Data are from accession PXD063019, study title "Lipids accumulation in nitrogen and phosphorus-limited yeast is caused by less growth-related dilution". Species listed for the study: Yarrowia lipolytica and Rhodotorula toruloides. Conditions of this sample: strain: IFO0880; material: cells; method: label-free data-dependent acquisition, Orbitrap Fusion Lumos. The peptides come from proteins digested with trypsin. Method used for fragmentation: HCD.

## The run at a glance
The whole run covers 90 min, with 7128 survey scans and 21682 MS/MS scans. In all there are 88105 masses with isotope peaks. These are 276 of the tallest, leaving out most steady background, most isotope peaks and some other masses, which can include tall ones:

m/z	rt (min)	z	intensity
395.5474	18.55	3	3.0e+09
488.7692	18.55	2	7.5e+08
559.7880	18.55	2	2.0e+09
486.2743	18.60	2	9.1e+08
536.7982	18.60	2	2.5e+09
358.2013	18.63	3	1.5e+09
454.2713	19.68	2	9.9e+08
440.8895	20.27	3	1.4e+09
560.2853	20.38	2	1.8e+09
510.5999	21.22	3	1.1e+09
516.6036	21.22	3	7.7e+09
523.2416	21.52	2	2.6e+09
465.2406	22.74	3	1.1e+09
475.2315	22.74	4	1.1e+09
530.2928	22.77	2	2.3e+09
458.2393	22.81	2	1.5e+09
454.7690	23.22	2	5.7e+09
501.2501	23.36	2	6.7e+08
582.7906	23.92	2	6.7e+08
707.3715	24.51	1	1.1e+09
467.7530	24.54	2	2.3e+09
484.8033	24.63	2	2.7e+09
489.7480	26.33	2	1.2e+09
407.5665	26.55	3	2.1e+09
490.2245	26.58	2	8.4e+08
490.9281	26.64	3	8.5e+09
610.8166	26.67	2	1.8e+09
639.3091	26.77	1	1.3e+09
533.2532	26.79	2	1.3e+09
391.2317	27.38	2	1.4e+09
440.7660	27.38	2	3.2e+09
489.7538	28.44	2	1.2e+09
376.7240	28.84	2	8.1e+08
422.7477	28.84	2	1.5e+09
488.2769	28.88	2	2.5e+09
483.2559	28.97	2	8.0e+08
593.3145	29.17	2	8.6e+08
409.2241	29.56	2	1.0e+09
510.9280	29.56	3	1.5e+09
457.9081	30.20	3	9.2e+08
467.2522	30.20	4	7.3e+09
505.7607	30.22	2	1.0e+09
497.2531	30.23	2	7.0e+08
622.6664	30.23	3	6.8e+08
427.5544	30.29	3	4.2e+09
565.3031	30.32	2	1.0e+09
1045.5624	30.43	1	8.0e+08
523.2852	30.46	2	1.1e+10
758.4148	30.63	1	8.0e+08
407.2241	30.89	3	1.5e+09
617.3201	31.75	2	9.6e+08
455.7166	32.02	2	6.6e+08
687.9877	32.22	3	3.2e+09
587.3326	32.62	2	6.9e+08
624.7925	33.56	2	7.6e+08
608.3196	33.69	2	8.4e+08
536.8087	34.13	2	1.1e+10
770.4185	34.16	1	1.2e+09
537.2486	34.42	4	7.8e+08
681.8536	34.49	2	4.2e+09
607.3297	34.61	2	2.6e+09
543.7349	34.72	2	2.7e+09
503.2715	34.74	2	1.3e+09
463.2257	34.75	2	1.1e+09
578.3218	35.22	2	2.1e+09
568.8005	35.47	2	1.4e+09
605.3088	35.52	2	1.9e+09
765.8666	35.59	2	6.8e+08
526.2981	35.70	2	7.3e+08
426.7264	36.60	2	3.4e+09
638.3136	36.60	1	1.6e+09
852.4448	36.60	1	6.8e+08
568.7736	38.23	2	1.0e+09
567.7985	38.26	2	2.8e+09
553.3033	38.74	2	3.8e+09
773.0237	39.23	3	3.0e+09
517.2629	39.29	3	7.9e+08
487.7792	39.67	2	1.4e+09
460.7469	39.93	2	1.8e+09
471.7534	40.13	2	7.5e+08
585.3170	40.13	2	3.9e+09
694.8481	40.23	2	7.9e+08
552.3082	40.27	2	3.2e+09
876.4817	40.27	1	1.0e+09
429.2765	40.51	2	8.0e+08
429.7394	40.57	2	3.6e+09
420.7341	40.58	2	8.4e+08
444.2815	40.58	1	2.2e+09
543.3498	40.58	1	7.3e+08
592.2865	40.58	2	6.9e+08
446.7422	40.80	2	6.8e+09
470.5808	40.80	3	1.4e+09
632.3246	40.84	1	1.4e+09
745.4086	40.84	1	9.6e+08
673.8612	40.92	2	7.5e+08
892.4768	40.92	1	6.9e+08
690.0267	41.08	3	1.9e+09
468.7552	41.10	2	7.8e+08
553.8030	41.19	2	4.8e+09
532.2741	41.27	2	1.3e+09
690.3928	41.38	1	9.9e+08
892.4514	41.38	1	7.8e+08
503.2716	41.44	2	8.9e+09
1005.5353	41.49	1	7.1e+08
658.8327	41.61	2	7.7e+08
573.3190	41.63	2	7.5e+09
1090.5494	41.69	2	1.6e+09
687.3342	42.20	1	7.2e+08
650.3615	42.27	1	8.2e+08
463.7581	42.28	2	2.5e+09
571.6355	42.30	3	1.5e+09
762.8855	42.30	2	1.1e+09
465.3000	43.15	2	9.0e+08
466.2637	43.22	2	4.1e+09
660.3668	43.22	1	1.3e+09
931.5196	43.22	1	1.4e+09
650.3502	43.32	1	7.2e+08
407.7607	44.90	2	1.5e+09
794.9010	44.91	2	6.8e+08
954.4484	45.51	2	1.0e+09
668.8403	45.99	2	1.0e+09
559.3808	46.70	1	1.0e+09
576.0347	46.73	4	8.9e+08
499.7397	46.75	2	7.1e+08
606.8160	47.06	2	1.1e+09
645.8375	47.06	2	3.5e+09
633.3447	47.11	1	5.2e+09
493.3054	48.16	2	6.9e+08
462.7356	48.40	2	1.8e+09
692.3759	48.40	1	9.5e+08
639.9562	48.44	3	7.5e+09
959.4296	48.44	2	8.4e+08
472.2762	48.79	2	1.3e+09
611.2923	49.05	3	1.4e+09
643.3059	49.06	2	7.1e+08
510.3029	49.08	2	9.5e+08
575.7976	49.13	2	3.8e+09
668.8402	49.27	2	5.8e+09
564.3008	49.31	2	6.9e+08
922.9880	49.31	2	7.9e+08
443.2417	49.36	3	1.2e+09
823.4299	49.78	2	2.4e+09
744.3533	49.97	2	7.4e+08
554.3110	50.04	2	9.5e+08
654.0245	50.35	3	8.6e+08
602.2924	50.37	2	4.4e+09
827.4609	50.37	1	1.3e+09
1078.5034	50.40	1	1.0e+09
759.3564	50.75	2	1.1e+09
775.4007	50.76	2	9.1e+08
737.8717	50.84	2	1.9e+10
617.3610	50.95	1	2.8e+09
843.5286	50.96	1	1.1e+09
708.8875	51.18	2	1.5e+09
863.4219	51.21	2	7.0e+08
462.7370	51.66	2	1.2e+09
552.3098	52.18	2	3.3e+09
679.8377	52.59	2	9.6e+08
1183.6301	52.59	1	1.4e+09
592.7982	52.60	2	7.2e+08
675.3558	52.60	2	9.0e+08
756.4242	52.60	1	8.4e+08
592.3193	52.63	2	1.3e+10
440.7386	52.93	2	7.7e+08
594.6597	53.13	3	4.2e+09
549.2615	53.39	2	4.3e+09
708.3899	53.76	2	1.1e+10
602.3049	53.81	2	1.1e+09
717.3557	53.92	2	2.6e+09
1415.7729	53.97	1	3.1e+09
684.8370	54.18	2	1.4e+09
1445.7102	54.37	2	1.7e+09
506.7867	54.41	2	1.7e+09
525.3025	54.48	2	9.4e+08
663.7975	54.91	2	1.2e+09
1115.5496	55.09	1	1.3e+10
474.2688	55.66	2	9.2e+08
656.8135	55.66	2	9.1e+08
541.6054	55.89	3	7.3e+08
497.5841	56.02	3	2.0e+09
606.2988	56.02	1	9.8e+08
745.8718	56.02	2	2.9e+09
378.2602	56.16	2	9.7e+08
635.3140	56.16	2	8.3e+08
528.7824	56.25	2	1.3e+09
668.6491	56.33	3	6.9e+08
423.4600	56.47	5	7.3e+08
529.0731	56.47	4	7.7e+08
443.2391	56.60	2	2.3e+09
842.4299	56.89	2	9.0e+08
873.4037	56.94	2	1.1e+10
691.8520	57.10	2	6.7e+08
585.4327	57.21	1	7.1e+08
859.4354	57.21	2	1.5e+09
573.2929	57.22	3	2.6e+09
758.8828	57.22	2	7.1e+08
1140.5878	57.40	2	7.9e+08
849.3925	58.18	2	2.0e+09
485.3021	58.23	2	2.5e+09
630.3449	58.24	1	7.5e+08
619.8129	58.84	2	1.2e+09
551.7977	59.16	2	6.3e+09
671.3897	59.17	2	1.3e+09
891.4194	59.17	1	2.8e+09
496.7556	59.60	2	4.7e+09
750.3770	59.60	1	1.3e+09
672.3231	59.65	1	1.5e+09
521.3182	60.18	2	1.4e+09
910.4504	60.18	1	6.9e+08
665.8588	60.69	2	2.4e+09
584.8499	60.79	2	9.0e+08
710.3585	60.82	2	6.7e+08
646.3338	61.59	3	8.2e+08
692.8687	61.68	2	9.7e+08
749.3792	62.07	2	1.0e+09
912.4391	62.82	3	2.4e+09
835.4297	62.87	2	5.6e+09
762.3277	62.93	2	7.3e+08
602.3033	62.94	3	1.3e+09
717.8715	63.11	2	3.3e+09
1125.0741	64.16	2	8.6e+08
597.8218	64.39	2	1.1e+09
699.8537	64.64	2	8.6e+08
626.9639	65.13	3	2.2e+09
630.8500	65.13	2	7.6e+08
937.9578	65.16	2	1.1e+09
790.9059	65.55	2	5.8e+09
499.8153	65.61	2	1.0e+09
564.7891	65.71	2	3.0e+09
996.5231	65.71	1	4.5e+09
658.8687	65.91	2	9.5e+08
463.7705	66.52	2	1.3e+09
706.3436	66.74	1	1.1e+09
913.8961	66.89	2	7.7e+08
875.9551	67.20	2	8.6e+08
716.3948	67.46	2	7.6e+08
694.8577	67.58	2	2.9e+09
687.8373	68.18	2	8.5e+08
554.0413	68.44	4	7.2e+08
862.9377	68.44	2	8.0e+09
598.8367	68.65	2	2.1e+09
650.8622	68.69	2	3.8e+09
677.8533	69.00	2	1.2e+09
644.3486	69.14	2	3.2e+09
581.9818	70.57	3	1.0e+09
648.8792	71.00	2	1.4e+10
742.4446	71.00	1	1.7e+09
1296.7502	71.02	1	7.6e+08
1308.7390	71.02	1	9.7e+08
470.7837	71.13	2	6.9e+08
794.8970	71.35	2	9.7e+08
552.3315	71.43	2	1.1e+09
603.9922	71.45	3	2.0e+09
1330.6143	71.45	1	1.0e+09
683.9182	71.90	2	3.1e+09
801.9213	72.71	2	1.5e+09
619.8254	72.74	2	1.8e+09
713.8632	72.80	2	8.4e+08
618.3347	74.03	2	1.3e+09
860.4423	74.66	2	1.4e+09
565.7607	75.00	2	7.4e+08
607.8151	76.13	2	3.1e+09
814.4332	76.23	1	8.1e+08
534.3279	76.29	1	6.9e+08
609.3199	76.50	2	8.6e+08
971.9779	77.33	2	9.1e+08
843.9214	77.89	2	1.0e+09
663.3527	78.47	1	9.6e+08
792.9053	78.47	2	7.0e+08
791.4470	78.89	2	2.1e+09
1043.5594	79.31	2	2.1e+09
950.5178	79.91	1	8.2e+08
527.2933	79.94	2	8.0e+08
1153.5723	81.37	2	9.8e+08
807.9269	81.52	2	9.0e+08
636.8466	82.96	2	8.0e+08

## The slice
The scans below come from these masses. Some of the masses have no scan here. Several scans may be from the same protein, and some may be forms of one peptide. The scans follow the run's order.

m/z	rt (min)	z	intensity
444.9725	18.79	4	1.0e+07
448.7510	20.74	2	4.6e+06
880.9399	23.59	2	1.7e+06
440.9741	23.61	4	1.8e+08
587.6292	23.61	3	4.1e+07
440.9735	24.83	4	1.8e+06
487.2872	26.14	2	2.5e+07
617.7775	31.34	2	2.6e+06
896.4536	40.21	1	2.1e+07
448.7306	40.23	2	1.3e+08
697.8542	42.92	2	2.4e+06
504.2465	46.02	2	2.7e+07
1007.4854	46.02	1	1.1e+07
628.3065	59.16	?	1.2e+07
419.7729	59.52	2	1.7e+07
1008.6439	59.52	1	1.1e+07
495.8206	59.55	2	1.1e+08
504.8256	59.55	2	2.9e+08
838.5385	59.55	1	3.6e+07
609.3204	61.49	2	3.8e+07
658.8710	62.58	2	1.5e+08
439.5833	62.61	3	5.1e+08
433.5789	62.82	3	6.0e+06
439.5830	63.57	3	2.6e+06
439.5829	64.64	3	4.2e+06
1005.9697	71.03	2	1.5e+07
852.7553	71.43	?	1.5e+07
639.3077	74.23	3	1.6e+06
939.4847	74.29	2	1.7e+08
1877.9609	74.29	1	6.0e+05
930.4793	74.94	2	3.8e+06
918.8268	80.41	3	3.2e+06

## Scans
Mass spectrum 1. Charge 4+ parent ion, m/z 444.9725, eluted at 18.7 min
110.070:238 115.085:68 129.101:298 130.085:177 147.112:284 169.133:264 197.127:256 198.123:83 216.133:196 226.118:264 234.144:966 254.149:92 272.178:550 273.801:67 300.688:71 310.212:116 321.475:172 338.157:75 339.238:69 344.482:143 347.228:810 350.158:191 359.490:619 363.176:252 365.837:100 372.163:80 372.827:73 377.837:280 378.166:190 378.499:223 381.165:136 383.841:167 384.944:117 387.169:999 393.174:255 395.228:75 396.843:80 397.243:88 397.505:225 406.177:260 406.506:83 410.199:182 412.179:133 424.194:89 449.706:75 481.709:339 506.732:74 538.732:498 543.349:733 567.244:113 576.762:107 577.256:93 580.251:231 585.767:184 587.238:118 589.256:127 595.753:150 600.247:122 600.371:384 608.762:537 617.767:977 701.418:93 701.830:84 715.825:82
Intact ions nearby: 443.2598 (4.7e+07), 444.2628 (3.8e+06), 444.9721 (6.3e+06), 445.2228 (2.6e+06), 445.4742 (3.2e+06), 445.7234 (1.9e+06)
Potential peptides:
- PQHVM(ox)THDNTGPVISK: moderate, 80%
- PQHVMTH(ox)DNTGPVISK: very low, 15%
Annotated peaks, taking the likeliest candidate: 617.767 b11++ | 234.144 y2+ | 347.228 y3+ | 543.349 y5+ | 359.490 b9+++ | 272.178 y5++ | 608.762 b11-H2O++ | 538.732 b9++ | 600.371 y6+ | 481.709 b8++ | 129.101 y1-H2O+ | 147.112 y1+ | 226.118 b2+ | 169.133 internal-PV-CO | 197.127 internal-PV | 393.174 b10+++ | 363.176 b3+ | 110.070 H immonium | 580.251 b10-H2O++ | 216.133 y2-H2O+ | 130.085 y1-NH3+ | 321.475 b8+++ | 412.179 b11+++ | 589.256 b10++ | 310.212 internal-PVI | 701.418 y7+ | 254.149 internal-GPV | 424.194 b7++ | 397.243 internal-PVIS | 198.123 a2+ | 715.825 b13++ | 300.688 y6++

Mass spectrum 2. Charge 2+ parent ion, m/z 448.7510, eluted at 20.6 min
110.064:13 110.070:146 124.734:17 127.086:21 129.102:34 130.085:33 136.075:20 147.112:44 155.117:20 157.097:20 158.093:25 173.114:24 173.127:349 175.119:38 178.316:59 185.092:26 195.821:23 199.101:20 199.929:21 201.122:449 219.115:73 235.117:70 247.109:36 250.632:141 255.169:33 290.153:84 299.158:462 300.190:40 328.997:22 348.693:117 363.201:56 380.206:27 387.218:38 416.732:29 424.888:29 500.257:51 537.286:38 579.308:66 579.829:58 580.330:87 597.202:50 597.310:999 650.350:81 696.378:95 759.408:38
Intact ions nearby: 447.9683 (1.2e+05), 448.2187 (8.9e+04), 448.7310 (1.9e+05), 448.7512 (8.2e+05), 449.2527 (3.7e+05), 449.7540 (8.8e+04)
Potential peptides:
- SLVPHTSR: very high, 98%
Annotated peaks: 597.310 y5+ | 299.158 y5++ | 201.122 b2+ | 173.127 a2+ | 110.070 H immonium | 250.632 y4++ | 348.693 y6++ | 696.378 y6+ | 290.153 y5-H2O++ | 235.117 internal-PH | 363.201 y3+ | 500.257 y4+ | 300.190 b3+ | 175.119 y1+ | 158.093 y1-NH3+

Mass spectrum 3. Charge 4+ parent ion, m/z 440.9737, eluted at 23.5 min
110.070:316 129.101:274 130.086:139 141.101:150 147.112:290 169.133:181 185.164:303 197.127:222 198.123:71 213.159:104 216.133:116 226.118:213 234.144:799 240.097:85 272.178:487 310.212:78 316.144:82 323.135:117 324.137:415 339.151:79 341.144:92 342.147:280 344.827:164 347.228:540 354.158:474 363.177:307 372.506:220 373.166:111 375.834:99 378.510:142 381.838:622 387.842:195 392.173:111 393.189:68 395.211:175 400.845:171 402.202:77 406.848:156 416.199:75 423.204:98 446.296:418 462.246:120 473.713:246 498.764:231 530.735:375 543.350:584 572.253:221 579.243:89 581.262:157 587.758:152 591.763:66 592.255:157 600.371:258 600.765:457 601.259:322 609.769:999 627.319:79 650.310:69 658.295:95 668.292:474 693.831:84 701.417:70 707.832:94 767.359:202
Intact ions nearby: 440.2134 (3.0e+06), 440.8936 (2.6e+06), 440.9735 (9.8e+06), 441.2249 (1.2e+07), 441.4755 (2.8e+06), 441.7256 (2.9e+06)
Potential peptides:
- PQHVMTHDNTGPVISK: very high, 99%
Annotated peaks: 609.769 b11++ | 234.144 y2+ | 543.350 y5+ | 347.228 y3+ | 272.178 y5++ | 354.158 b9+++ | 600.765 b11-H2O++ | 446.296 y4+ | 530.735 b9++ | 601.259 b11-NH3++ | 110.070 H immonium | 363.177 b3+ | 185.164 internal-VI-CO | 147.112 y1+ | 129.101 y1-H2O+ | 600.371 y6+ | 473.713 b8++ | 197.127 internal-PV | 572.253 b10-H2O++ | 226.118 b2+ | 387.842 b10+++ | 169.133 internal-PV-CO | 581.262 b10++ | 406.848 b11+++ | 130.086 y1-NH3+ | 462.246 b4+ | 216.133 y2-H2O+ | 213.159 internal-VI | 658.295 b12++ | 707.832 b13++ | 316.144 b8+++ | 310.212 internal-PVI | 416.199 b7++ | 198.123 a2+ | 701.417 y7+

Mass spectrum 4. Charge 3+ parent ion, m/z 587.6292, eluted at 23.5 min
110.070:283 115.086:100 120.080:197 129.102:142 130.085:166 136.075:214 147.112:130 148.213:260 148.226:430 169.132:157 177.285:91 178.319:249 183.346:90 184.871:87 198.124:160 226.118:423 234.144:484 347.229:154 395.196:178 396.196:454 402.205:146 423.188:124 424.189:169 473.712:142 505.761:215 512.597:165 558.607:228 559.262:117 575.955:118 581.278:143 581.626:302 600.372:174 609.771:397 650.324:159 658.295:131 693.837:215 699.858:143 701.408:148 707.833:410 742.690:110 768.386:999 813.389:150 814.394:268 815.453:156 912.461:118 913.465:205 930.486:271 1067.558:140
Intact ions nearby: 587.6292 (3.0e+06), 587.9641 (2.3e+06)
Same neutral mass as scan 3, in a different charge state and at about the same time. Shared peaks include scan 3's b11++, b12++, b13++, y1+, y2+, y3+, y6+ and y7+.
Potential peptides:
- PQHVMTHDNTGPVISK: very high, 99%
Annotated peaks: 768.386 y14++ | 234.144 y2+ | 226.118 b2+ | 707.833 b13++ | 609.771 b11++ | 581.626 p-H2O+++ | 110.070 H immonium | 930.486 y9+ | 913.465 y9-NH3+ | 600.372 y6+ | 130.085 y1-NH3+ | 198.124 a2+ | 650.324 y12++ | 815.453 y8+ | 347.229 y3+ | 813.389 b7-H2O+ | 701.408 y7+ | 699.858 y13++ | 129.102 y1-H2O+ | 473.712 b8++ | 1067.558 y10+ | 658.295 b12++ | 147.112 y1+ | 912.461 y9-H2O+

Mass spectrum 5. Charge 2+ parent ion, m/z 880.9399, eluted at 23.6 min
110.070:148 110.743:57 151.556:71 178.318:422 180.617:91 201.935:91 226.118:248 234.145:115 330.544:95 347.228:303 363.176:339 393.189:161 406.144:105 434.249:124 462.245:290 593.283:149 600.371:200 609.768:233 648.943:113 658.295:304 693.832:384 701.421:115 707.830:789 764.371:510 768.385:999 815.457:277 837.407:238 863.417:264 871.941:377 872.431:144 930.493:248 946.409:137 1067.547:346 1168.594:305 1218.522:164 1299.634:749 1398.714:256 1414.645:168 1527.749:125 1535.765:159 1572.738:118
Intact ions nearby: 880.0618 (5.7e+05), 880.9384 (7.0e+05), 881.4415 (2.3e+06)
Same neutral mass as scan 3, at another charge and at about the same time. The peaks in common include that scan's b4+, b11++, b12++, b13++, y2+, y3+, y6+ and y7+.
Potential peptides:
- PQHVMTHDNTGPVISK: very high, 99%
Annotated peaks: 768.385 y14++ | 707.830 b13++ | 1299.634 y12+ | 764.371 b14++ | 871.941 p-H2O++ | 1067.547 y10+ | 363.176 b3+ | 1168.594 y11+ | 658.295 b12++ | 347.228 y3+ | 462.245 b4+ | 815.457 y8+ | 1398.714 y13+ | 226.118 b2+ | 930.493 y9+ | 609.768 b11++ | 600.371 y6+ | 1414.645 b13+ | 1218.522 b11+ | 1535.765 y14+ | 593.283 b5+ | 110.070 H immonium | 872.431 p-NH3++ | 946.409 b8+ | 1527.749 b14+ | 434.249 a4+ | 234.145 y2+ | 701.421 y7+

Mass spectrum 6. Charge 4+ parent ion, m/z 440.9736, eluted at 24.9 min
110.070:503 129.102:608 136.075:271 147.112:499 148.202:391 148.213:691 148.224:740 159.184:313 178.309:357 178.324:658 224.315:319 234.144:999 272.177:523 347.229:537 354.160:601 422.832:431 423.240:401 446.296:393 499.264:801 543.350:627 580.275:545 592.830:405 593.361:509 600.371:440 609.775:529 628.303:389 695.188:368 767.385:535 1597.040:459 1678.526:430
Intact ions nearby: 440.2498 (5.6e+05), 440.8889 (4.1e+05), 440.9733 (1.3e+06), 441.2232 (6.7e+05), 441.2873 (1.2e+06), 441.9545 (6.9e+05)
The same neutral mass as scan 5, in a different charge state. Recurring here: that scan's b11++, y2+, y3+ and y6+.
Potential peptides:
- PQHVMTHDNTGPVISK: high, 90%
Annotated peaks: 234.144 y2+ | 543.350 y5+ | 129.102 y1-H2O+ | 354.160 b9+++ | 347.229 y3+ | 609.775 b11++ | 272.177 y5++ | 110.070 H immonium | 147.112 y1+ | 600.371 y6+ | 446.296 y4+

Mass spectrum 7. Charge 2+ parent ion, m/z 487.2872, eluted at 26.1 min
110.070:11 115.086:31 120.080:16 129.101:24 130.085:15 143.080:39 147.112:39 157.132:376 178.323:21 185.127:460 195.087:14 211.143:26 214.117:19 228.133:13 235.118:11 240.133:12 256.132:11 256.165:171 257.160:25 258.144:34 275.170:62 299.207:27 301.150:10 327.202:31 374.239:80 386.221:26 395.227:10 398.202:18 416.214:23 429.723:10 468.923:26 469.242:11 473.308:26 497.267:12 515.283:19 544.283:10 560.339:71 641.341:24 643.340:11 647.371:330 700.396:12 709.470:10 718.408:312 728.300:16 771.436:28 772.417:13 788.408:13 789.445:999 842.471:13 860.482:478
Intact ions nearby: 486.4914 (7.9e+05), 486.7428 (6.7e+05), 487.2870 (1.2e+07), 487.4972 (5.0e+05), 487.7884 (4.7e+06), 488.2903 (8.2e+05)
Potential peptides:
- IAAASSVVQK: very high, 99%
Annotated peaks: 789.445 y8+ | 860.482 y9+ | 185.127 b2+ | 157.132 a2+ | 647.371 y6+ | 718.408 y7+ | 256.165 b3+ | 374.239 y3+ | 560.339 y5+ | 275.170 y2+ | 143.080 internal-AA | 147.112 y1+ | 258.144 y2-NH3+ | 115.086 internal-AA-CO | 327.202 b4+ | 771.436 y8-H2O+ | 299.207 a4+ | 386.221 y8-H2O++ | 473.308 y4+ | 257.160 y2-H2O+ | 129.101 y1-H2O+ | 214.117 internal-AAA | 130.085 y1-NH3+ | 842.471 y9-H2O+ | 772.417 y8-NH3+ | 228.133 internal-VQ | 700.396 y7-H2O+ | 301.150 internal-AAAS | 395.227 y8++

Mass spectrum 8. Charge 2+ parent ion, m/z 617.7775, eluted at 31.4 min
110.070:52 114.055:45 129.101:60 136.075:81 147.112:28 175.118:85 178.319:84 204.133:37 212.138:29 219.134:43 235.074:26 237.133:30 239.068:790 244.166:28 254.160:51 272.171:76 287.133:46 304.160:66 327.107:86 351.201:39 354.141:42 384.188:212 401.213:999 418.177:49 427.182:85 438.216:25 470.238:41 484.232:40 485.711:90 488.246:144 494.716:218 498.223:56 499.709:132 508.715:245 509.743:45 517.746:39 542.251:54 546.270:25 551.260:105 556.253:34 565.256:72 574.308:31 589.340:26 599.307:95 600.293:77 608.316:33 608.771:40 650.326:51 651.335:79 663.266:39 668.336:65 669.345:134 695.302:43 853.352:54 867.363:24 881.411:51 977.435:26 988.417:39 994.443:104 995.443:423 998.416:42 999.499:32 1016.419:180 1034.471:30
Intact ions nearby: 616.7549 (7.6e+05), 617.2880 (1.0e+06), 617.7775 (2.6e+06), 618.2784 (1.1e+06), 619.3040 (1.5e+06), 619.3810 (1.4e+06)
Potential peptides: unidentified

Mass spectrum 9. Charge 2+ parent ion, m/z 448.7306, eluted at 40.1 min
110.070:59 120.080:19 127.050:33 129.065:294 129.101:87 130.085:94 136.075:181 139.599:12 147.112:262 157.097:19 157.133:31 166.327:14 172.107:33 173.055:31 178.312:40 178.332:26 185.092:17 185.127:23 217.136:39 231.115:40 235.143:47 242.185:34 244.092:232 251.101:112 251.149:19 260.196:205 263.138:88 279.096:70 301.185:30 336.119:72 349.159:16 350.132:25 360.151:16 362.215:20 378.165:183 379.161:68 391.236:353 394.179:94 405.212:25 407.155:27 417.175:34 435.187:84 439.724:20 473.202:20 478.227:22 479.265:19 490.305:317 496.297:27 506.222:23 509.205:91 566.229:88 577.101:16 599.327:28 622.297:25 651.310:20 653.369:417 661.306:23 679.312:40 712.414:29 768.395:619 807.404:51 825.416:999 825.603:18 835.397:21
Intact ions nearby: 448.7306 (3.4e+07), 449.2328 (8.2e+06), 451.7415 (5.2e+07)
Potential peptides:
- AGDYVMIK: very high, 99%
Annotated peaks: 825.416 y7+ | 768.395 y6+ | 653.369 y5+ | 391.236 y3+ | 490.305 y4+ | 129.065 b2+ | 147.112 y1+ | 244.092 b3+ | 260.196 y2+ | 378.165 internal-DYV | 136.075 Y immonium | 251.101 internal-DY-CO | 130.085 y1-NH3+ | 394.179 internal-YVM | 509.205 internal-DYVM | 263.138 internal-YV | 129.101 y1-H2O+ | 435.187 internal-GDYV | 336.119 internal-GDY | 279.096 internal-DY | 379.161 a4+ | 807.404 y7-H2O+ | 235.143 internal-YV-CO | 231.115 internal-VM | 242.185 y2-H2O+ | 173.055 internal-GD | 407.155 b4+ | 506.222 b5+ | 478.227 a5+ | 439.724 p-H2O++

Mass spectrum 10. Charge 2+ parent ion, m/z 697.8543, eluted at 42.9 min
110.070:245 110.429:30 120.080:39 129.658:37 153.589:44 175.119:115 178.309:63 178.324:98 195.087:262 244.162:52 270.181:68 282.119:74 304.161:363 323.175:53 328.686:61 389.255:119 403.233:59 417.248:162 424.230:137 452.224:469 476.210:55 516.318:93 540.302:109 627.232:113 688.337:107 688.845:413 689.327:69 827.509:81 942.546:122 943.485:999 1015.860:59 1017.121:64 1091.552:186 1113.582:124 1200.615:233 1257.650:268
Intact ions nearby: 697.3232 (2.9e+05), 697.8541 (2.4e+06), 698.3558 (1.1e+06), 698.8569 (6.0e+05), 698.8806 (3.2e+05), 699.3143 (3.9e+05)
Potential peptides:
- HGSGIPQLSVDER: very high, 99%
Annotated peaks: 943.485 y8+ | 452.224 b5+ | 688.845 p-H2O++ | 304.161 y2+ | 1257.650 y12+ | 195.087 b2+ | 110.070 H immonium | 1200.615 y11+ | 1091.552 b11+ | 424.230 a5+ | 1113.582 y10+ | 175.119 y1+ | 282.119 b3+

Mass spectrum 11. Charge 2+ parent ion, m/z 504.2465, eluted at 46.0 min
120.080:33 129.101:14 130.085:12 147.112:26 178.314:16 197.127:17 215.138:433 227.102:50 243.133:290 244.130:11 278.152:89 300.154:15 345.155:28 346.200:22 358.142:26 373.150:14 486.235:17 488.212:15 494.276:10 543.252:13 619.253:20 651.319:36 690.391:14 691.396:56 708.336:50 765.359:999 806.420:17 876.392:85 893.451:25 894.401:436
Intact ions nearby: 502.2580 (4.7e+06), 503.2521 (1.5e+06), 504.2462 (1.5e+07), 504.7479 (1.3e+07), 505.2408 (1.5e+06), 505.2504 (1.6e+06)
Potential peptides:
- IEGGFPEMK: very high, 99%
Annotated peaks: 765.359 y7+ | 894.401 y8+ | 215.138 a2+ | 243.133 b2+ | 278.152 y2+ | 876.392 y8-H2O+ | 227.102 internal-PE | 708.336 y6+ | 651.319 y5+ | 120.080 F immonium | 358.142 internal-PEM | 147.112 y1+ | 486.235 b5-H2O+ | 300.154 b3+ | 129.101 y1-H2O+ | 130.085 y1-NH3+

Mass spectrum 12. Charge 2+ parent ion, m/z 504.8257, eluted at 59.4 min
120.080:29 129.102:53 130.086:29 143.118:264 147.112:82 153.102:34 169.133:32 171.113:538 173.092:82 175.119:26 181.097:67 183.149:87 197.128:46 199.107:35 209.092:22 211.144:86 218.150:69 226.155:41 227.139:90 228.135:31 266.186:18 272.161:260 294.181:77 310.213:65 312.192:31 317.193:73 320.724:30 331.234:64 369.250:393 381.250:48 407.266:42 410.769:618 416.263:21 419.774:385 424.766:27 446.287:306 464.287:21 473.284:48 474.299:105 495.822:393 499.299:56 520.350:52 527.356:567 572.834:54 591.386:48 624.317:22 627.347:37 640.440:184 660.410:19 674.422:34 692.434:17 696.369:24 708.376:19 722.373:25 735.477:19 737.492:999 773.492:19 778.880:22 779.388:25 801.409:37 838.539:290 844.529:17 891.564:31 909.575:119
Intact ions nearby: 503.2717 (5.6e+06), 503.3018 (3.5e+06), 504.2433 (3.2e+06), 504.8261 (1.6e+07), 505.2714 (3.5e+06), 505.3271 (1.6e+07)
Potential peptides:
- VATPLPVLAK: very high, 99%
Annotated peaks: 737.492 y7+ | 410.769 y8-H2O++ | 527.356 y5+ | 171.113 b2+ | 495.822 p-H2O++ | 369.250 y7++ | 419.774 y8++ | 446.287 y9-H2O++ | 838.539 y8+ | 143.118 a2+ | 272.161 b3+ | 640.440 y6+ | 909.575 y9+ | 183.149 internal-PL-CO | 211.144 internal-PL | 147.112 y1+ | 173.092 internal-AT | 294.181 internal-TPL-H2O | 218.150 y2+ | 181.097 internal-TP-H2O | 310.213 internal-LPV | 331.234 y3+ | 129.102 y1-H2O+ | 520.350 internal-PLPVL | 381.250 internal-PVLA | 591.386 internal-PLPVLA | 197.128 internal-PV | 407.266 internal-PLPV | 199.107 internal-TP | 153.102 b2-H2O+ | 169.133 internal-PV-CO | 891.564 y9-H2O+ | 312.192 internal-TPL | 320.724 y6++ | 130.086 y1-NH3+ | 464.287 b5-H2O+ | 773.492 b8-H2O+ | 660.410 b7-H2O+ | 844.529 b9-H2O+

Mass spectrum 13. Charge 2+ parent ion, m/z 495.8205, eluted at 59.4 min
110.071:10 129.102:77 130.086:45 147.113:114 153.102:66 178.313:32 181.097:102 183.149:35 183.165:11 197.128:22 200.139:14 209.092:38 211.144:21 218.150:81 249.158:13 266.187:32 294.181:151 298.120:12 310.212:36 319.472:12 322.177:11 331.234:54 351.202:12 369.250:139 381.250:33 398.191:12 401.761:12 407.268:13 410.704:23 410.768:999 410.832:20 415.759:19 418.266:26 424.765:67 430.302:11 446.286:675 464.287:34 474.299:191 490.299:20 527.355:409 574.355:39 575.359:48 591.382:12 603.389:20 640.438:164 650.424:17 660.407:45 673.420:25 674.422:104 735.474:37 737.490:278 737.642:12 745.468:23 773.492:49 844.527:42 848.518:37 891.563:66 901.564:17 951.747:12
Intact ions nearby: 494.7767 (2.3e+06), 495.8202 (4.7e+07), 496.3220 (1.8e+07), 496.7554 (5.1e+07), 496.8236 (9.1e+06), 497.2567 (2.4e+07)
Compared with scan 12, this peptide measures about 18.01 Da lighter. Recurring here: scan 12's y1+, y2+, y3+, y5+, y6+, y7+ and y7++. Shifted by that mass, divided by the ion's charge: that scan's y8++ to 410.768, y9+ to 891.563.
Potential peptides:
- VAT(-h2o)PLPVLAK: high, 85%
- another sequence or form: very low, 15%
Annotated peaks: 410.768 y8++ | 446.286 y9++ | 527.355 y5+ | 737.490 y7+ | 640.438 y6+ | 294.181 internal-T(-h2o)PL | 369.250 y7++ | 147.113 y1+ | 181.097 internal-T(-h2o)P | 218.150 y2+ | 129.102 y1-H2O+ | 153.102 b2-H2O+ | 891.563 y9+ | 331.234 y3+ | 773.492 b8+ | 660.407 b7+ | 130.086 y1-NH3+ | 844.527 b9+ | 310.212 internal-LPV | 183.149 internal-PL-CO | 464.287 b5+ | 381.250 internal-PVLA | 197.128 internal-PV | 211.144 internal-PL | 200.139 y2-H2O+ | 407.268 internal-PLPV | 351.202 b4+ | 401.761 y8-H2O++ | 591.382 internal-PLPVLA | 430.302 y4+

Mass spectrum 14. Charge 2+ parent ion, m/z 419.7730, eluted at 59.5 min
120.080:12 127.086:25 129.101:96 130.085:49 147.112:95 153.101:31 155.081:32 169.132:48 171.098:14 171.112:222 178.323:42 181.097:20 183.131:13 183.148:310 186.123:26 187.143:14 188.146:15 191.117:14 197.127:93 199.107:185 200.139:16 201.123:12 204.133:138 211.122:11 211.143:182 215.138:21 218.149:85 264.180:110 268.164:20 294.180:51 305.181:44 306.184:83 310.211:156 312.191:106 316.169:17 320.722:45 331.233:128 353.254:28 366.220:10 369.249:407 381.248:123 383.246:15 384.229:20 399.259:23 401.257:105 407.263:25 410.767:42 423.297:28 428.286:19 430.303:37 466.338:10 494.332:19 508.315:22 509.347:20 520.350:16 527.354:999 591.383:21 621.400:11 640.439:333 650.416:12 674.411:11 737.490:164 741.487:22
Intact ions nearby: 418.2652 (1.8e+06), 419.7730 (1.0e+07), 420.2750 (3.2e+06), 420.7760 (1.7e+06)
Relative to scan 12, this peptide measures about 170.11 Da lighter. The two peak together, so the shorter may have broken off the longer in the ion source. Shared peaks include that scan's y1+, y2+, y3+, y5+, y6+, y6++, y7+ and y7++.
Potential peptides:
- TPLPVLAK: very high, 99%
Annotated peaks: 527.354 y5+ | 369.249 y7++ | 640.439 y6+ | 183.148 internal-PL-CO | 171.112 a2+ | 199.107 b2+ | 211.143 internal-PL | 737.490 y7+ | 310.211 internal-LPV | 331.233 y3+ | 381.248 internal-PVLA | 264.180 y5++ | 312.191 b3+ | 129.101 y1-H2O+ | 147.112 y1+ | 197.127 internal-PV | 218.149 y2+ | 294.180 b3-H2O+ | 130.085 y1-NH3+ | 169.132 internal-PV-CO | 320.722 y6++ | 410.767 p-H2O++ | 430.303 y4+ | 423.297 internal-LPVL | 407.263 internal-PLPV | 508.315 b5+ | 591.383 internal-PLPVLA | 181.097 b2-H2O+ | 200.139 y2-H2O+ | 520.350 internal-PLPVL | 201.123 y2-NH3+ | 621.400 b6+

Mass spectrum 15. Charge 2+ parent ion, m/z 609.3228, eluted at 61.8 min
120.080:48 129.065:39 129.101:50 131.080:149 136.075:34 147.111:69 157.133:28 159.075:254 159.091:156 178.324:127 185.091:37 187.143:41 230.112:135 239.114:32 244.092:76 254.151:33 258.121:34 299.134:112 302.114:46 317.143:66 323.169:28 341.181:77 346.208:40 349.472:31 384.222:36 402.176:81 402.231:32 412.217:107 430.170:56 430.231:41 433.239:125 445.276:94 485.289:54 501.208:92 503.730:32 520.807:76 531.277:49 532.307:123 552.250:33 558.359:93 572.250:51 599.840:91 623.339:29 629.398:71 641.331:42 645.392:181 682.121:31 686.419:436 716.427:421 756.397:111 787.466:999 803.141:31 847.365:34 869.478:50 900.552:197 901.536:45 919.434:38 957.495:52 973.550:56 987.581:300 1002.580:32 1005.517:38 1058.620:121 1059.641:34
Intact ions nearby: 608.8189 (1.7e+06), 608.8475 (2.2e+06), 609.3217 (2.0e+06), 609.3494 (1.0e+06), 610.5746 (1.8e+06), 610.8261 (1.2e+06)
Potential peptides:
- AGDWAALVSAGAK selected as M+1: very high, 99%
Annotated peaks: 787.466 y9+ | 716.427 y8+ | 645.392 y7+ | 159.091 W immonium | 433.239 y5+ | 532.307 y6+ | 501.208 b5+ | 402.176 a4+ | 244.092 b3+ | 147.111 y1+ | 430.170 b4+ | 973.550 y10+ | 572.250 b6+ | 129.101 y1-H2O+ | 346.208 y4+ | 129.065 b2+

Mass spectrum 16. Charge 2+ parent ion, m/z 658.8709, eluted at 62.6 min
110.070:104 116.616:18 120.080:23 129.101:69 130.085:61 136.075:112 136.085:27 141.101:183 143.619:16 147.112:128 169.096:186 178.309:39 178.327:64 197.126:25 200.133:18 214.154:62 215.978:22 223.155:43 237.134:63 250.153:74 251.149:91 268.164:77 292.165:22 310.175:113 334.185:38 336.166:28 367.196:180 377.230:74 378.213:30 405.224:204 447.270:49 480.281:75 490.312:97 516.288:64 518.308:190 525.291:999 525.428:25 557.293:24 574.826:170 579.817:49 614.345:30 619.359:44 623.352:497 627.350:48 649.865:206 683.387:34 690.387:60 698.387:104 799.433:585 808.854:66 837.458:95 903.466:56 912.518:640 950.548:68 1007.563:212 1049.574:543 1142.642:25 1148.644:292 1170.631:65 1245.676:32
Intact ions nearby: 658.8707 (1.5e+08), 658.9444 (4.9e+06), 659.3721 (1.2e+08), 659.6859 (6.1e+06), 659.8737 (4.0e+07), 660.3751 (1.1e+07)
Potential peptides:
- APVHLTAFLGYK: very high, 99%
Annotated peaks: 525.291 y9++ | 912.518 y8+ | 799.433 y7+ | 1049.574 y9+ | 623.352 y11++ | 1148.644 y10+ | 1007.563 b10+ | 649.865 p-H2O++ | 405.224 b4+ | 518.308 b5+ | 169.096 b2+ | 141.101 a2+ | 367.196 y3+ | 574.826 y10++ | 147.112 y1+ | 310.175 y2+ | 136.075 Y immonium | 110.070 H immonium | 698.387 y6+ | 490.312 a5+ | 837.458 b8+ | 251.149 internal-HL | 268.164 b3+ | 480.281 y4+ | 377.230 a4+ | 250.153 b3-H2O+ | 129.101 y1-H2O+ | 950.548 b9+ | 1170.631 b11+ | 516.288 y9-H2O++ | 237.134 internal-VH | 130.085 y1-NH3+ | 690.387 b7+ | 447.270 internal-PVHL | 627.350 y5+ | 619.359 b6+ | 223.155 internal-HL-CO | 334.185 internal-PVH | 614.345 y11-H2O++ | 197.126 internal-PV | 120.080 F immonium | 292.165 y2-H2O+

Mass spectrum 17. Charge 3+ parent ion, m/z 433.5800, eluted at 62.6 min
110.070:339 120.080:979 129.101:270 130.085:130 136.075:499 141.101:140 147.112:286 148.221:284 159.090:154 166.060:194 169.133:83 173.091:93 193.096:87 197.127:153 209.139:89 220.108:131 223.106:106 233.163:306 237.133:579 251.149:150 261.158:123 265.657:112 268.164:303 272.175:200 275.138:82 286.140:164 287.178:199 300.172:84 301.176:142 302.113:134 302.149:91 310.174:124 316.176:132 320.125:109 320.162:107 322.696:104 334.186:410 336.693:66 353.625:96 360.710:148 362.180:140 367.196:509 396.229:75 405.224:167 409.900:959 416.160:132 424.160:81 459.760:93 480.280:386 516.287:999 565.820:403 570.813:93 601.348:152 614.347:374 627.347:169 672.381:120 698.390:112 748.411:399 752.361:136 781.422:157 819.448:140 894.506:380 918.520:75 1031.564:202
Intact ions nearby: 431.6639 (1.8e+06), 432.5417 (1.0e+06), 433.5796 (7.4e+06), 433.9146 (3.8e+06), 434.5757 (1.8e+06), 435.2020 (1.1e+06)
Relative to scan 16, the neutral mass is about 18.01 Da lighter. Recurring here: that scan's b3+, b4+, y1+, y2+, y3+, y4+, y5+ and y6+. Shifted by that mass: scan 16's b6+ to 601.348, b7+ to 672.381, b8+ to 819.448, y7+ to 781.422, y8+ to 894.506.
Potential peptides:
- APVHLT(-h2o)AFLGYK: high, 90%
Annotated peaks: 516.287 y9++ | 120.080 F immonium | 409.900 y11+++ | 237.133 internal-VH | 367.196 y3+ | 136.075 Y immonium | 334.186 internal-PVH | 565.820 y10++ | 480.280 y4+ | 894.506 y8+ | 614.347 y11++ | 110.070 H immonium | 233.163 internal-FL-CO | 268.164 b3+ | 147.112 y1+ | 129.101 y1-H2O+ | 1031.564 y9+ | 627.347 y5+ | 405.224 b4+ | 781.422 y7+ | 197.127 internal-PV | 601.348 b6+ | 251.149 internal-HL | 301.176 b6++ | 141.101 a2+ | 819.448 b8+ | 130.085 y1-NH3+ | 310.174 y2+ | 261.158 internal-FL | 672.381 b7+ | 698.390 y6+ | 302.149 internal-T(-h2o)AF | 209.139 internal-VH-CO | 169.133 internal-PV-CO | 336.693 b7++

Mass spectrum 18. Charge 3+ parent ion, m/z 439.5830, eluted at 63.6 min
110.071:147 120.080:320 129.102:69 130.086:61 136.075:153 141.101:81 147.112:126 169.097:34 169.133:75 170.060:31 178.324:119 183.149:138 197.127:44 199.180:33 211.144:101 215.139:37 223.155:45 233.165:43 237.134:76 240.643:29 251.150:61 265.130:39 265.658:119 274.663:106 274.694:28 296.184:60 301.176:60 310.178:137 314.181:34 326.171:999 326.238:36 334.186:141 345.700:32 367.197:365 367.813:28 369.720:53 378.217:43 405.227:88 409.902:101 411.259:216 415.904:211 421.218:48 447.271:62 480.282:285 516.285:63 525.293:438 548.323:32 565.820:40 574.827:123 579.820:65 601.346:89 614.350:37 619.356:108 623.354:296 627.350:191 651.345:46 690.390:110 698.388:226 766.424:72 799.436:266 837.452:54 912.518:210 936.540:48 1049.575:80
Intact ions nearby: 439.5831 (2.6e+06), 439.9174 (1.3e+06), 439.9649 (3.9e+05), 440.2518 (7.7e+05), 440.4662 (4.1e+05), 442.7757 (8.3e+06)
The same neutral mass as scan 16, at another charge. The peaks in common include that scan's y5+, y6+, y7+, y8+, y9+, y9++, y10++ and y11++.
Potential peptides:
- APVHLTAFLGYK: very high, 99%
Annotated peaks: 525.293 y9++ | 367.197 y3+ | 120.080 F immonium | 623.354 y11++ | 480.282 y4+ | 799.436 y7+ | 698.388 y6+ | 415.904 y11+++ | 912.518 y8+ | 627.350 y5+ | 136.075 Y immonium | 110.071 H immonium | 334.186 internal-PVH | 310.178 y2+ | 147.112 y1+ | 574.827 y10++ | 690.390 b7+ | 619.356 b6+ | 601.346 b6-H2O+ | 405.227 b4+ | 141.101 a2+ | 1049.575 y9+ | 237.134 internal-VH | 169.133 internal-PV-CO | 129.102 y1-H2O+ | 516.285 y9-H2O++ | 447.271 internal-PVHL | 130.086 y1-NH3+ | 251.150 internal-HL | 301.176 b6-H2O++ | 837.452 b8+ | 223.155 internal-HL-CO | 197.127 internal-PV | 565.820 y10-H2O++ | 215.139 internal-LT | 614.350 y11-H2O++ | 314.181 y5++ | 169.097 b2+ | 345.700 b7++ | 548.323 internal-PVHLT | 240.643 y4++

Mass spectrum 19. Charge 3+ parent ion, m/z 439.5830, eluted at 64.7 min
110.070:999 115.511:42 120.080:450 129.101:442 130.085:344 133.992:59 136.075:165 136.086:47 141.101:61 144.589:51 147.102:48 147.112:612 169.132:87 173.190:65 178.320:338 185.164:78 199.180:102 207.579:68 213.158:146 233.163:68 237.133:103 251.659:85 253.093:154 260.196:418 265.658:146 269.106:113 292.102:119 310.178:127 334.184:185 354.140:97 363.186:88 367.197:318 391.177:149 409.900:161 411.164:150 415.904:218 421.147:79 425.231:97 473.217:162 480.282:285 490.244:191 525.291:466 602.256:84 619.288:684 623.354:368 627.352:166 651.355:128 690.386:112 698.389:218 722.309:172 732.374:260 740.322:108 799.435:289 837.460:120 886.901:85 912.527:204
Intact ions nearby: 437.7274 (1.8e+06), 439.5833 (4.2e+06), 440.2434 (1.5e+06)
Same precursor as scan 18. The peaks in common include scan 18's y4+, y5+, y6+, y7+, y8+, y9++, y11++ and y11+++.
Potential peptides:
- APVHLTAFLGYK: very high, 99%
Annotated peaks: 110.070 H immonium | 147.112 y1+ | 525.291 y9++ | 120.080 F immonium | 129.101 y1-H2O+ | 623.354 y11++ | 130.085 y1-NH3+ | 367.197 y3+ | 799.435 y7+ | 480.282 y4+ | 415.904 y11+++ | 698.389 y6+ | 912.527 y8+ | 627.352 y5+ | 136.075 Y immonium | 310.178 y2+ | 837.460 b8+ | 690.386 b7+ | 237.133 internal-VH | 141.101 a2+

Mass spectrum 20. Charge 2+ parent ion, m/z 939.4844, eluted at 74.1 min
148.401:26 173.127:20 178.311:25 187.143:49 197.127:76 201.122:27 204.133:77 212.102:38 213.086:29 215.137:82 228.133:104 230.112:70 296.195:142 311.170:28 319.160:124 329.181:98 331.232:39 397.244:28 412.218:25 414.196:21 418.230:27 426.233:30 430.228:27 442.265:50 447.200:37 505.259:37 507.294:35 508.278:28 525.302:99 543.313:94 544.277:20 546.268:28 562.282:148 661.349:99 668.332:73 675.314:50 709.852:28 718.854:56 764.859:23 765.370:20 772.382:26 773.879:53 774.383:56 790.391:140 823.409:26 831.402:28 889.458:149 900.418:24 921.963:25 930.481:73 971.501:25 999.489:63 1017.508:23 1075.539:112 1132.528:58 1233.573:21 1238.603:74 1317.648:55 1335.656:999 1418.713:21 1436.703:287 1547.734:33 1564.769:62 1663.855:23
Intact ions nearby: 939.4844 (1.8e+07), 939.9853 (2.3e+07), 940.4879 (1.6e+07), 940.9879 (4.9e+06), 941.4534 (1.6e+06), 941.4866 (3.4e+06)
Potential peptides:
- LTVQTPYWVEVGSVDGK: very high, 99%
Annotated peaks: 1335.656 y12+ | 1436.703 y13+ | 889.458 y9+ | 562.282 y6+ | 296.195 b3-H2O+ | 790.391 y8+ | 319.160 y3+ | 1075.539 y10+ | 228.133 internal-VQ | 525.302 b5-H2O+ | 661.349 y7+ | 329.181 internal-TVQ | 543.313 b5+ | 215.137 b2+ | 204.133 y2+ | 197.127 b2-H2O+ | 1238.603 y11+ | 930.481 p-H2O++ | 668.332 y12++ | 230.112 internal-QT | 1564.769 y14+ | 718.854 y13++ | 774.383 internal-PYWVEV | 1317.648 y12-H2O+ | 773.879 y14-H2O++ | 442.265 b4+ | 675.314 internal-PYWVE | 187.143 a2+ | 212.102 internal-QT-H2O | 447.200 internal-PYW | 505.259 y5+ | 1547.734 y14-NH3+ | 426.233 internal-VQTP | 709.852 y13-H2O++ | 311.170 internal-TVQ-H2O | 546.268 internal-PYWV | 418.230 y4+ | 430.228 internal-TVQT | 201.122 internal-TV | 823.409 y15-H2O++ | 772.382 y8-H2O+ | 971.501 b8-H2O+ | 173.127 internal-TV-CO | 544.277 y6-H2O+

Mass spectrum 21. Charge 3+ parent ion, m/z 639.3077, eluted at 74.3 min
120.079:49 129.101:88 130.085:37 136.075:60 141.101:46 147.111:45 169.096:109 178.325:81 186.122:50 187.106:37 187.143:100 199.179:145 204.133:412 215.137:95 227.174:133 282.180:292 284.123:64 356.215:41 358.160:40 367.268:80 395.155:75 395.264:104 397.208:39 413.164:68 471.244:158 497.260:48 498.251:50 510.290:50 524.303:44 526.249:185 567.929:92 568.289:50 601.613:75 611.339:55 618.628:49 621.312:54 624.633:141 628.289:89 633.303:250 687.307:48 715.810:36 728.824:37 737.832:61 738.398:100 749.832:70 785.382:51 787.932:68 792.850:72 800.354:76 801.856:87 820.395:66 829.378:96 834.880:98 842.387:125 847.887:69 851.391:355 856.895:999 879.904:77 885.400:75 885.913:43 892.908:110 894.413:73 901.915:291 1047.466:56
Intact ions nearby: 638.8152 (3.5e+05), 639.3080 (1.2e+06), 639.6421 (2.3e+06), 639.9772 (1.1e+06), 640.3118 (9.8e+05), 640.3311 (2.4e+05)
Potential peptides:
- LTVQTPYWVEVGSVDGK with a calcium ion in place of two protons (+37.947 Da); the site is not settled: low, 40%
- another sequence or form: low, 60%
Annotated peaks: 204.133 y2+ | 851.391 y15++ | 901.915 y16++ | 633.303 p-H2O+++ | 842.387 y15-H2O++ | 892.908 y16-H2O++ | 187.143 a2+ | 215.137 b2+ | 567.929 y15+++ | 129.101 y1-H2O+ | 801.856 y14++ | 601.613 y16+++ | 792.850 y14-H2O++ | 737.832 y13++ | 136.075 Y immonium | 186.122 y2-H2O+ | 687.307 y12++ | 147.111 y1+ | 130.085 y1-NH3+ | 187.106 y2-NH3+ | 728.824 y13-H2O++

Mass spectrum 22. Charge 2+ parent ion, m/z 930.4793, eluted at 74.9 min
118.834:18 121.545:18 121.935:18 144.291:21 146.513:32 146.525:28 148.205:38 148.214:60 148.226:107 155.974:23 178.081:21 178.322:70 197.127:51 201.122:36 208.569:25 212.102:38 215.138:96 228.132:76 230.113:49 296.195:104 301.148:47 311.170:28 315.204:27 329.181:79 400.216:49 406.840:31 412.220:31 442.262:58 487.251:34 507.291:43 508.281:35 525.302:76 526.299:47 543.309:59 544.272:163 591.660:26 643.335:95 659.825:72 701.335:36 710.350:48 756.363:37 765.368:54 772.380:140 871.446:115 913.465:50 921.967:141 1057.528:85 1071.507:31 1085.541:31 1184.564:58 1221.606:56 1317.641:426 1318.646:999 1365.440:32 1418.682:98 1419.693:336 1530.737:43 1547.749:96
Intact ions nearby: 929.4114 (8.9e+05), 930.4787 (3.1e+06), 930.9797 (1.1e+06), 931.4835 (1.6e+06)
Against scan 20, the neutral mass is about 18.01 Da lighter. Recurring here: scan 20's b2+, b4+ and b5+. Moved by the same mass: that scan's y3+ to 301.148, y4+ to 400.216, y5+ to 487.251, y6+ to 544.272, y7+ to 643.335.
Potential peptides:
- LTVQTPYWVEVGSVD(-h2o)GK: high, 85%
- another sequence or form: very low, 15%
Annotated peaks: 1317.641 y12+ | 544.272 y6+ | 921.967 p-NH3++ | 772.380 y8+ | 871.446 y9+ | 296.195 b3-H2O+ | 1418.682 y13+ | 215.138 b2+ | 643.335 y7+ | 1057.528 y10+ | 329.181 internal-TVQ | 525.302 b5-H2O+ | 543.309 b5+ | 442.262 b4+ | 765.368 y14-NH3++ | 197.127 b2-H2O+ | 400.216 y4+ | 301.148 y3+ | 701.335 y13-NH3++ | 487.251 y5+ | 311.170 internal-TVQ-H2O

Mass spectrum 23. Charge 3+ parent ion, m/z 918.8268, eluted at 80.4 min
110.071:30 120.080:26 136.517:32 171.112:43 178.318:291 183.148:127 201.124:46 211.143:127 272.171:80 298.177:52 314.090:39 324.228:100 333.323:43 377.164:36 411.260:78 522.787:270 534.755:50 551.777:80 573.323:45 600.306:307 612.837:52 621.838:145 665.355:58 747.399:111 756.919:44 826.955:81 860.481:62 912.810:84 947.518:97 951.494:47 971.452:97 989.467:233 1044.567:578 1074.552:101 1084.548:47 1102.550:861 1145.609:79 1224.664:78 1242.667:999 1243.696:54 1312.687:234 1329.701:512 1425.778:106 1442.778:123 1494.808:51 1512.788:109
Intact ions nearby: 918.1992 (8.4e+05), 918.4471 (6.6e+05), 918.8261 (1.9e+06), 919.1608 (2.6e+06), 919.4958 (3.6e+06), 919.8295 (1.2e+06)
Potential peptides:
- SFLASHSTSALPILSPTPSLSSTSLPR: high, 90%
Annotated peaks: 1242.667 y12+ | 1102.550 b11+ | 1044.567 y10+ | 1329.701 y13+ | 600.306 b12++ | 522.787 y10++ | 1312.687 b13+ | 989.467 b10+ | 621.838 y12++ | 211.143 internal-LP | 183.148 internal-LP-CO | 1442.778 y14+ | 747.399 y7+ | 1512.788 b15+ | 1425.778 b14+ | 1074.552 a11+ | 324.228 internal-LPI | 971.452 b10-H2O+ | 947.518 y9+ | 826.955 y16++ | 272.171 y2+ | 551.777 b11++ | 1145.609 y11+ | 411.260 internal-PILS | 1224.664 y12-H2O+ | 860.481 y8+ | 665.355 y13++ | 298.177 internal-LSP | 612.837 y12-H2O++ | 1494.808 b15-H2O+ | 1084.548 b11-H2O+ | 201.124 internal-LS | 110.071 H immonium | 120.080 F immonium

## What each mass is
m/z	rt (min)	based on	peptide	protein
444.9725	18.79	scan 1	PQHVM(ox)THDNTGPVISK (site uncertain)	Homoaconitase, mitochondrial (A0A061AI12)
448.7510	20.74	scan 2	SLVPHTSR	BY PROTMAP: gi|342319576|gb|EGU11523.1| 60S ribosomal protein L3 [Rhodotorula glutinis ATCC 204091] (A0A0K3CE84)
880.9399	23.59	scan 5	PQHVMTHDNTGPVISK	Homoaconitase, mitochondrial (A0A061AI12)
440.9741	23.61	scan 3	PQHVMTHDNTGPVISK	Homoaconitase, mitochondrial (A0A061AI12)
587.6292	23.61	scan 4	PQHVMTHDNTGPVISK	Homoaconitase, mitochondrial (A0A061AI12)
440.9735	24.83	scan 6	PQHVMTHDNTGPVISK	Homoaconitase, mitochondrial (A0A061AI12)
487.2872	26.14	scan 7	IAAASSVVQK	Homoaconitase, mitochondrial (A0A061AI12)
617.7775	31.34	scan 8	no label	-
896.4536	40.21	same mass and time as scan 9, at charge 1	AGDYVMIK	Homoaconitase, mitochondrial (A0A061AI12)
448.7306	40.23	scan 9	AGDYVMIK	Homoaconitase, mitochondrial (A0A061AI12)
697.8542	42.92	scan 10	HGSGIPQLSVDER	Homoaconitase, mitochondrial (A0A061AI12)
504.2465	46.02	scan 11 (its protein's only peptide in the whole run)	IEGGFPEMK	BY PROTMAP: gi|472587152|gb|EMS24651.1| selenoprotein, Rdx type family protein [Rhodosporidium toruloides NP11] gi|647394661|emb|CDR35894.1| RHTO0S01e09626g1_1 [Rhodosporidium toruloides] (A0A0K3CA75) (rests on one peptide)
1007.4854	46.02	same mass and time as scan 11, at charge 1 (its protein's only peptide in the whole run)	IEGGFPEMK	BY PROTMAP: gi|472587152|gb|EMS24651.1| selenoprotein, Rdx type family protein [Rhodosporidium toruloides NP11] gi|647394661|emb|CDR35894.1| RHTO0S01e09626g1_1 [Rhodosporidium toruloides] (A0A0K3CA75) (rests on one peptide)
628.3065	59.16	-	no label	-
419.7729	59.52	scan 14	TPLPVLAK	Homoaconitase, mitochondrial (A0A061AI12)
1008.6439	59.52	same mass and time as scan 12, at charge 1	VATPLPVLAK	Homoaconitase, mitochondrial (A0A061AI12)
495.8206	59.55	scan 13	VAT(-h2o)PLPVLAK	Homoaconitase, mitochondrial (A0A061AI12)
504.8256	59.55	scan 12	VATPLPVLAK	Homoaconitase, mitochondrial (A0A061AI12)
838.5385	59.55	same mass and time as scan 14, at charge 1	TPLPVLAK	Homoaconitase, mitochondrial (A0A061AI12)
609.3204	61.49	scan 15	AGDWAALVSAGAK selected as M+1	Homoaconitase, mitochondrial (A0A061AI12)
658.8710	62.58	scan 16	APVHLTAFLGYK	BY PROTMAP: gi|342319576|gb|EGU11523.1| 60S ribosomal protein L3 [Rhodotorula glutinis ATCC 204091] (A0A0K3CE84)
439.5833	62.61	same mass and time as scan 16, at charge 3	APVHLTAFLGYK	BY PROTMAP: gi|342319576|gb|EGU11523.1| 60S ribosomal protein L3 [Rhodotorula glutinis ATCC 204091] (A0A0K3CE84)
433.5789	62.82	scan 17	APVHLT(-h2o)AFLGYK	BY PROTMAP: gi|342319576|gb|EGU11523.1| 60S ribosomal protein L3 [Rhodotorula glutinis ATCC 204091] (A0A0K3CE84)
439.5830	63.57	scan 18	APVHLTAFLGYK	BY PROTMAP: gi|342319576|gb|EGU11523.1| 60S ribosomal protein L3 [Rhodotorula glutinis ATCC 204091] (A0A0K3CE84)
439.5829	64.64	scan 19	APVHLTAFLGYK	BY PROTMAP: gi|342319576|gb|EGU11523.1| 60S ribosomal protein L3 [Rhodotorula glutinis ATCC 204091] (A0A0K3CE84)
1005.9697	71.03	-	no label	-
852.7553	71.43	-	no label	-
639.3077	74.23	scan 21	LTVQTPYWVEVGSVDGK, carrying a calcium ion in place of two protons (+37.947 Da) at an undetermined site (only a guess)	Homoaconitase, mitochondrial (A0A061AI12), if the peptide is right
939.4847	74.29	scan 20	LTVQTPYWVEVGSVDGK	Homoaconitase, mitochondrial (A0A061AI12)
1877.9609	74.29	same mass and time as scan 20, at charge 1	LTVQTPYWVEVGSVDGK	Homoaconitase, mitochondrial (A0A061AI12)
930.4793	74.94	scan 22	LTVQTPYWVEVGSVD(-h2o)GK	Homoaconitase, mitochondrial (A0A061AI12)
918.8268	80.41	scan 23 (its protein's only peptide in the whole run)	SFLASHSTSALPILSPTPSLSSTSLPR	mannan endo-1,4-beta-mannosidase (A0A2T0AH75) (rests on one peptide)

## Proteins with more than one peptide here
- Scans 1, 3, 4, 5, 6, 7, 9, 10, 12, 13, 14, 15, 20 and 22: 8 peptides of Homoaconitase, mitochondrial (RHTO0S_02e06700g, A0A061AI12). These scans cover residues 48-71, 223-235, 338-347, 388-397, 402-414 and 668-684 of its 727 residues. Scan 21 may belong here too.
- Scans 2, 16, 17, 18 and 19: 2 peptides of BY PROTMAP: gi|342319576|gb|EGU11523.1| 60S ribosomal protein L3 [Rhodotorula glutinis ATCC 204091] (FGENESH: predicted gene_6.36, A0A0K3CE84). These scans cover residues 88-99 and 392-399 of its 439 residues.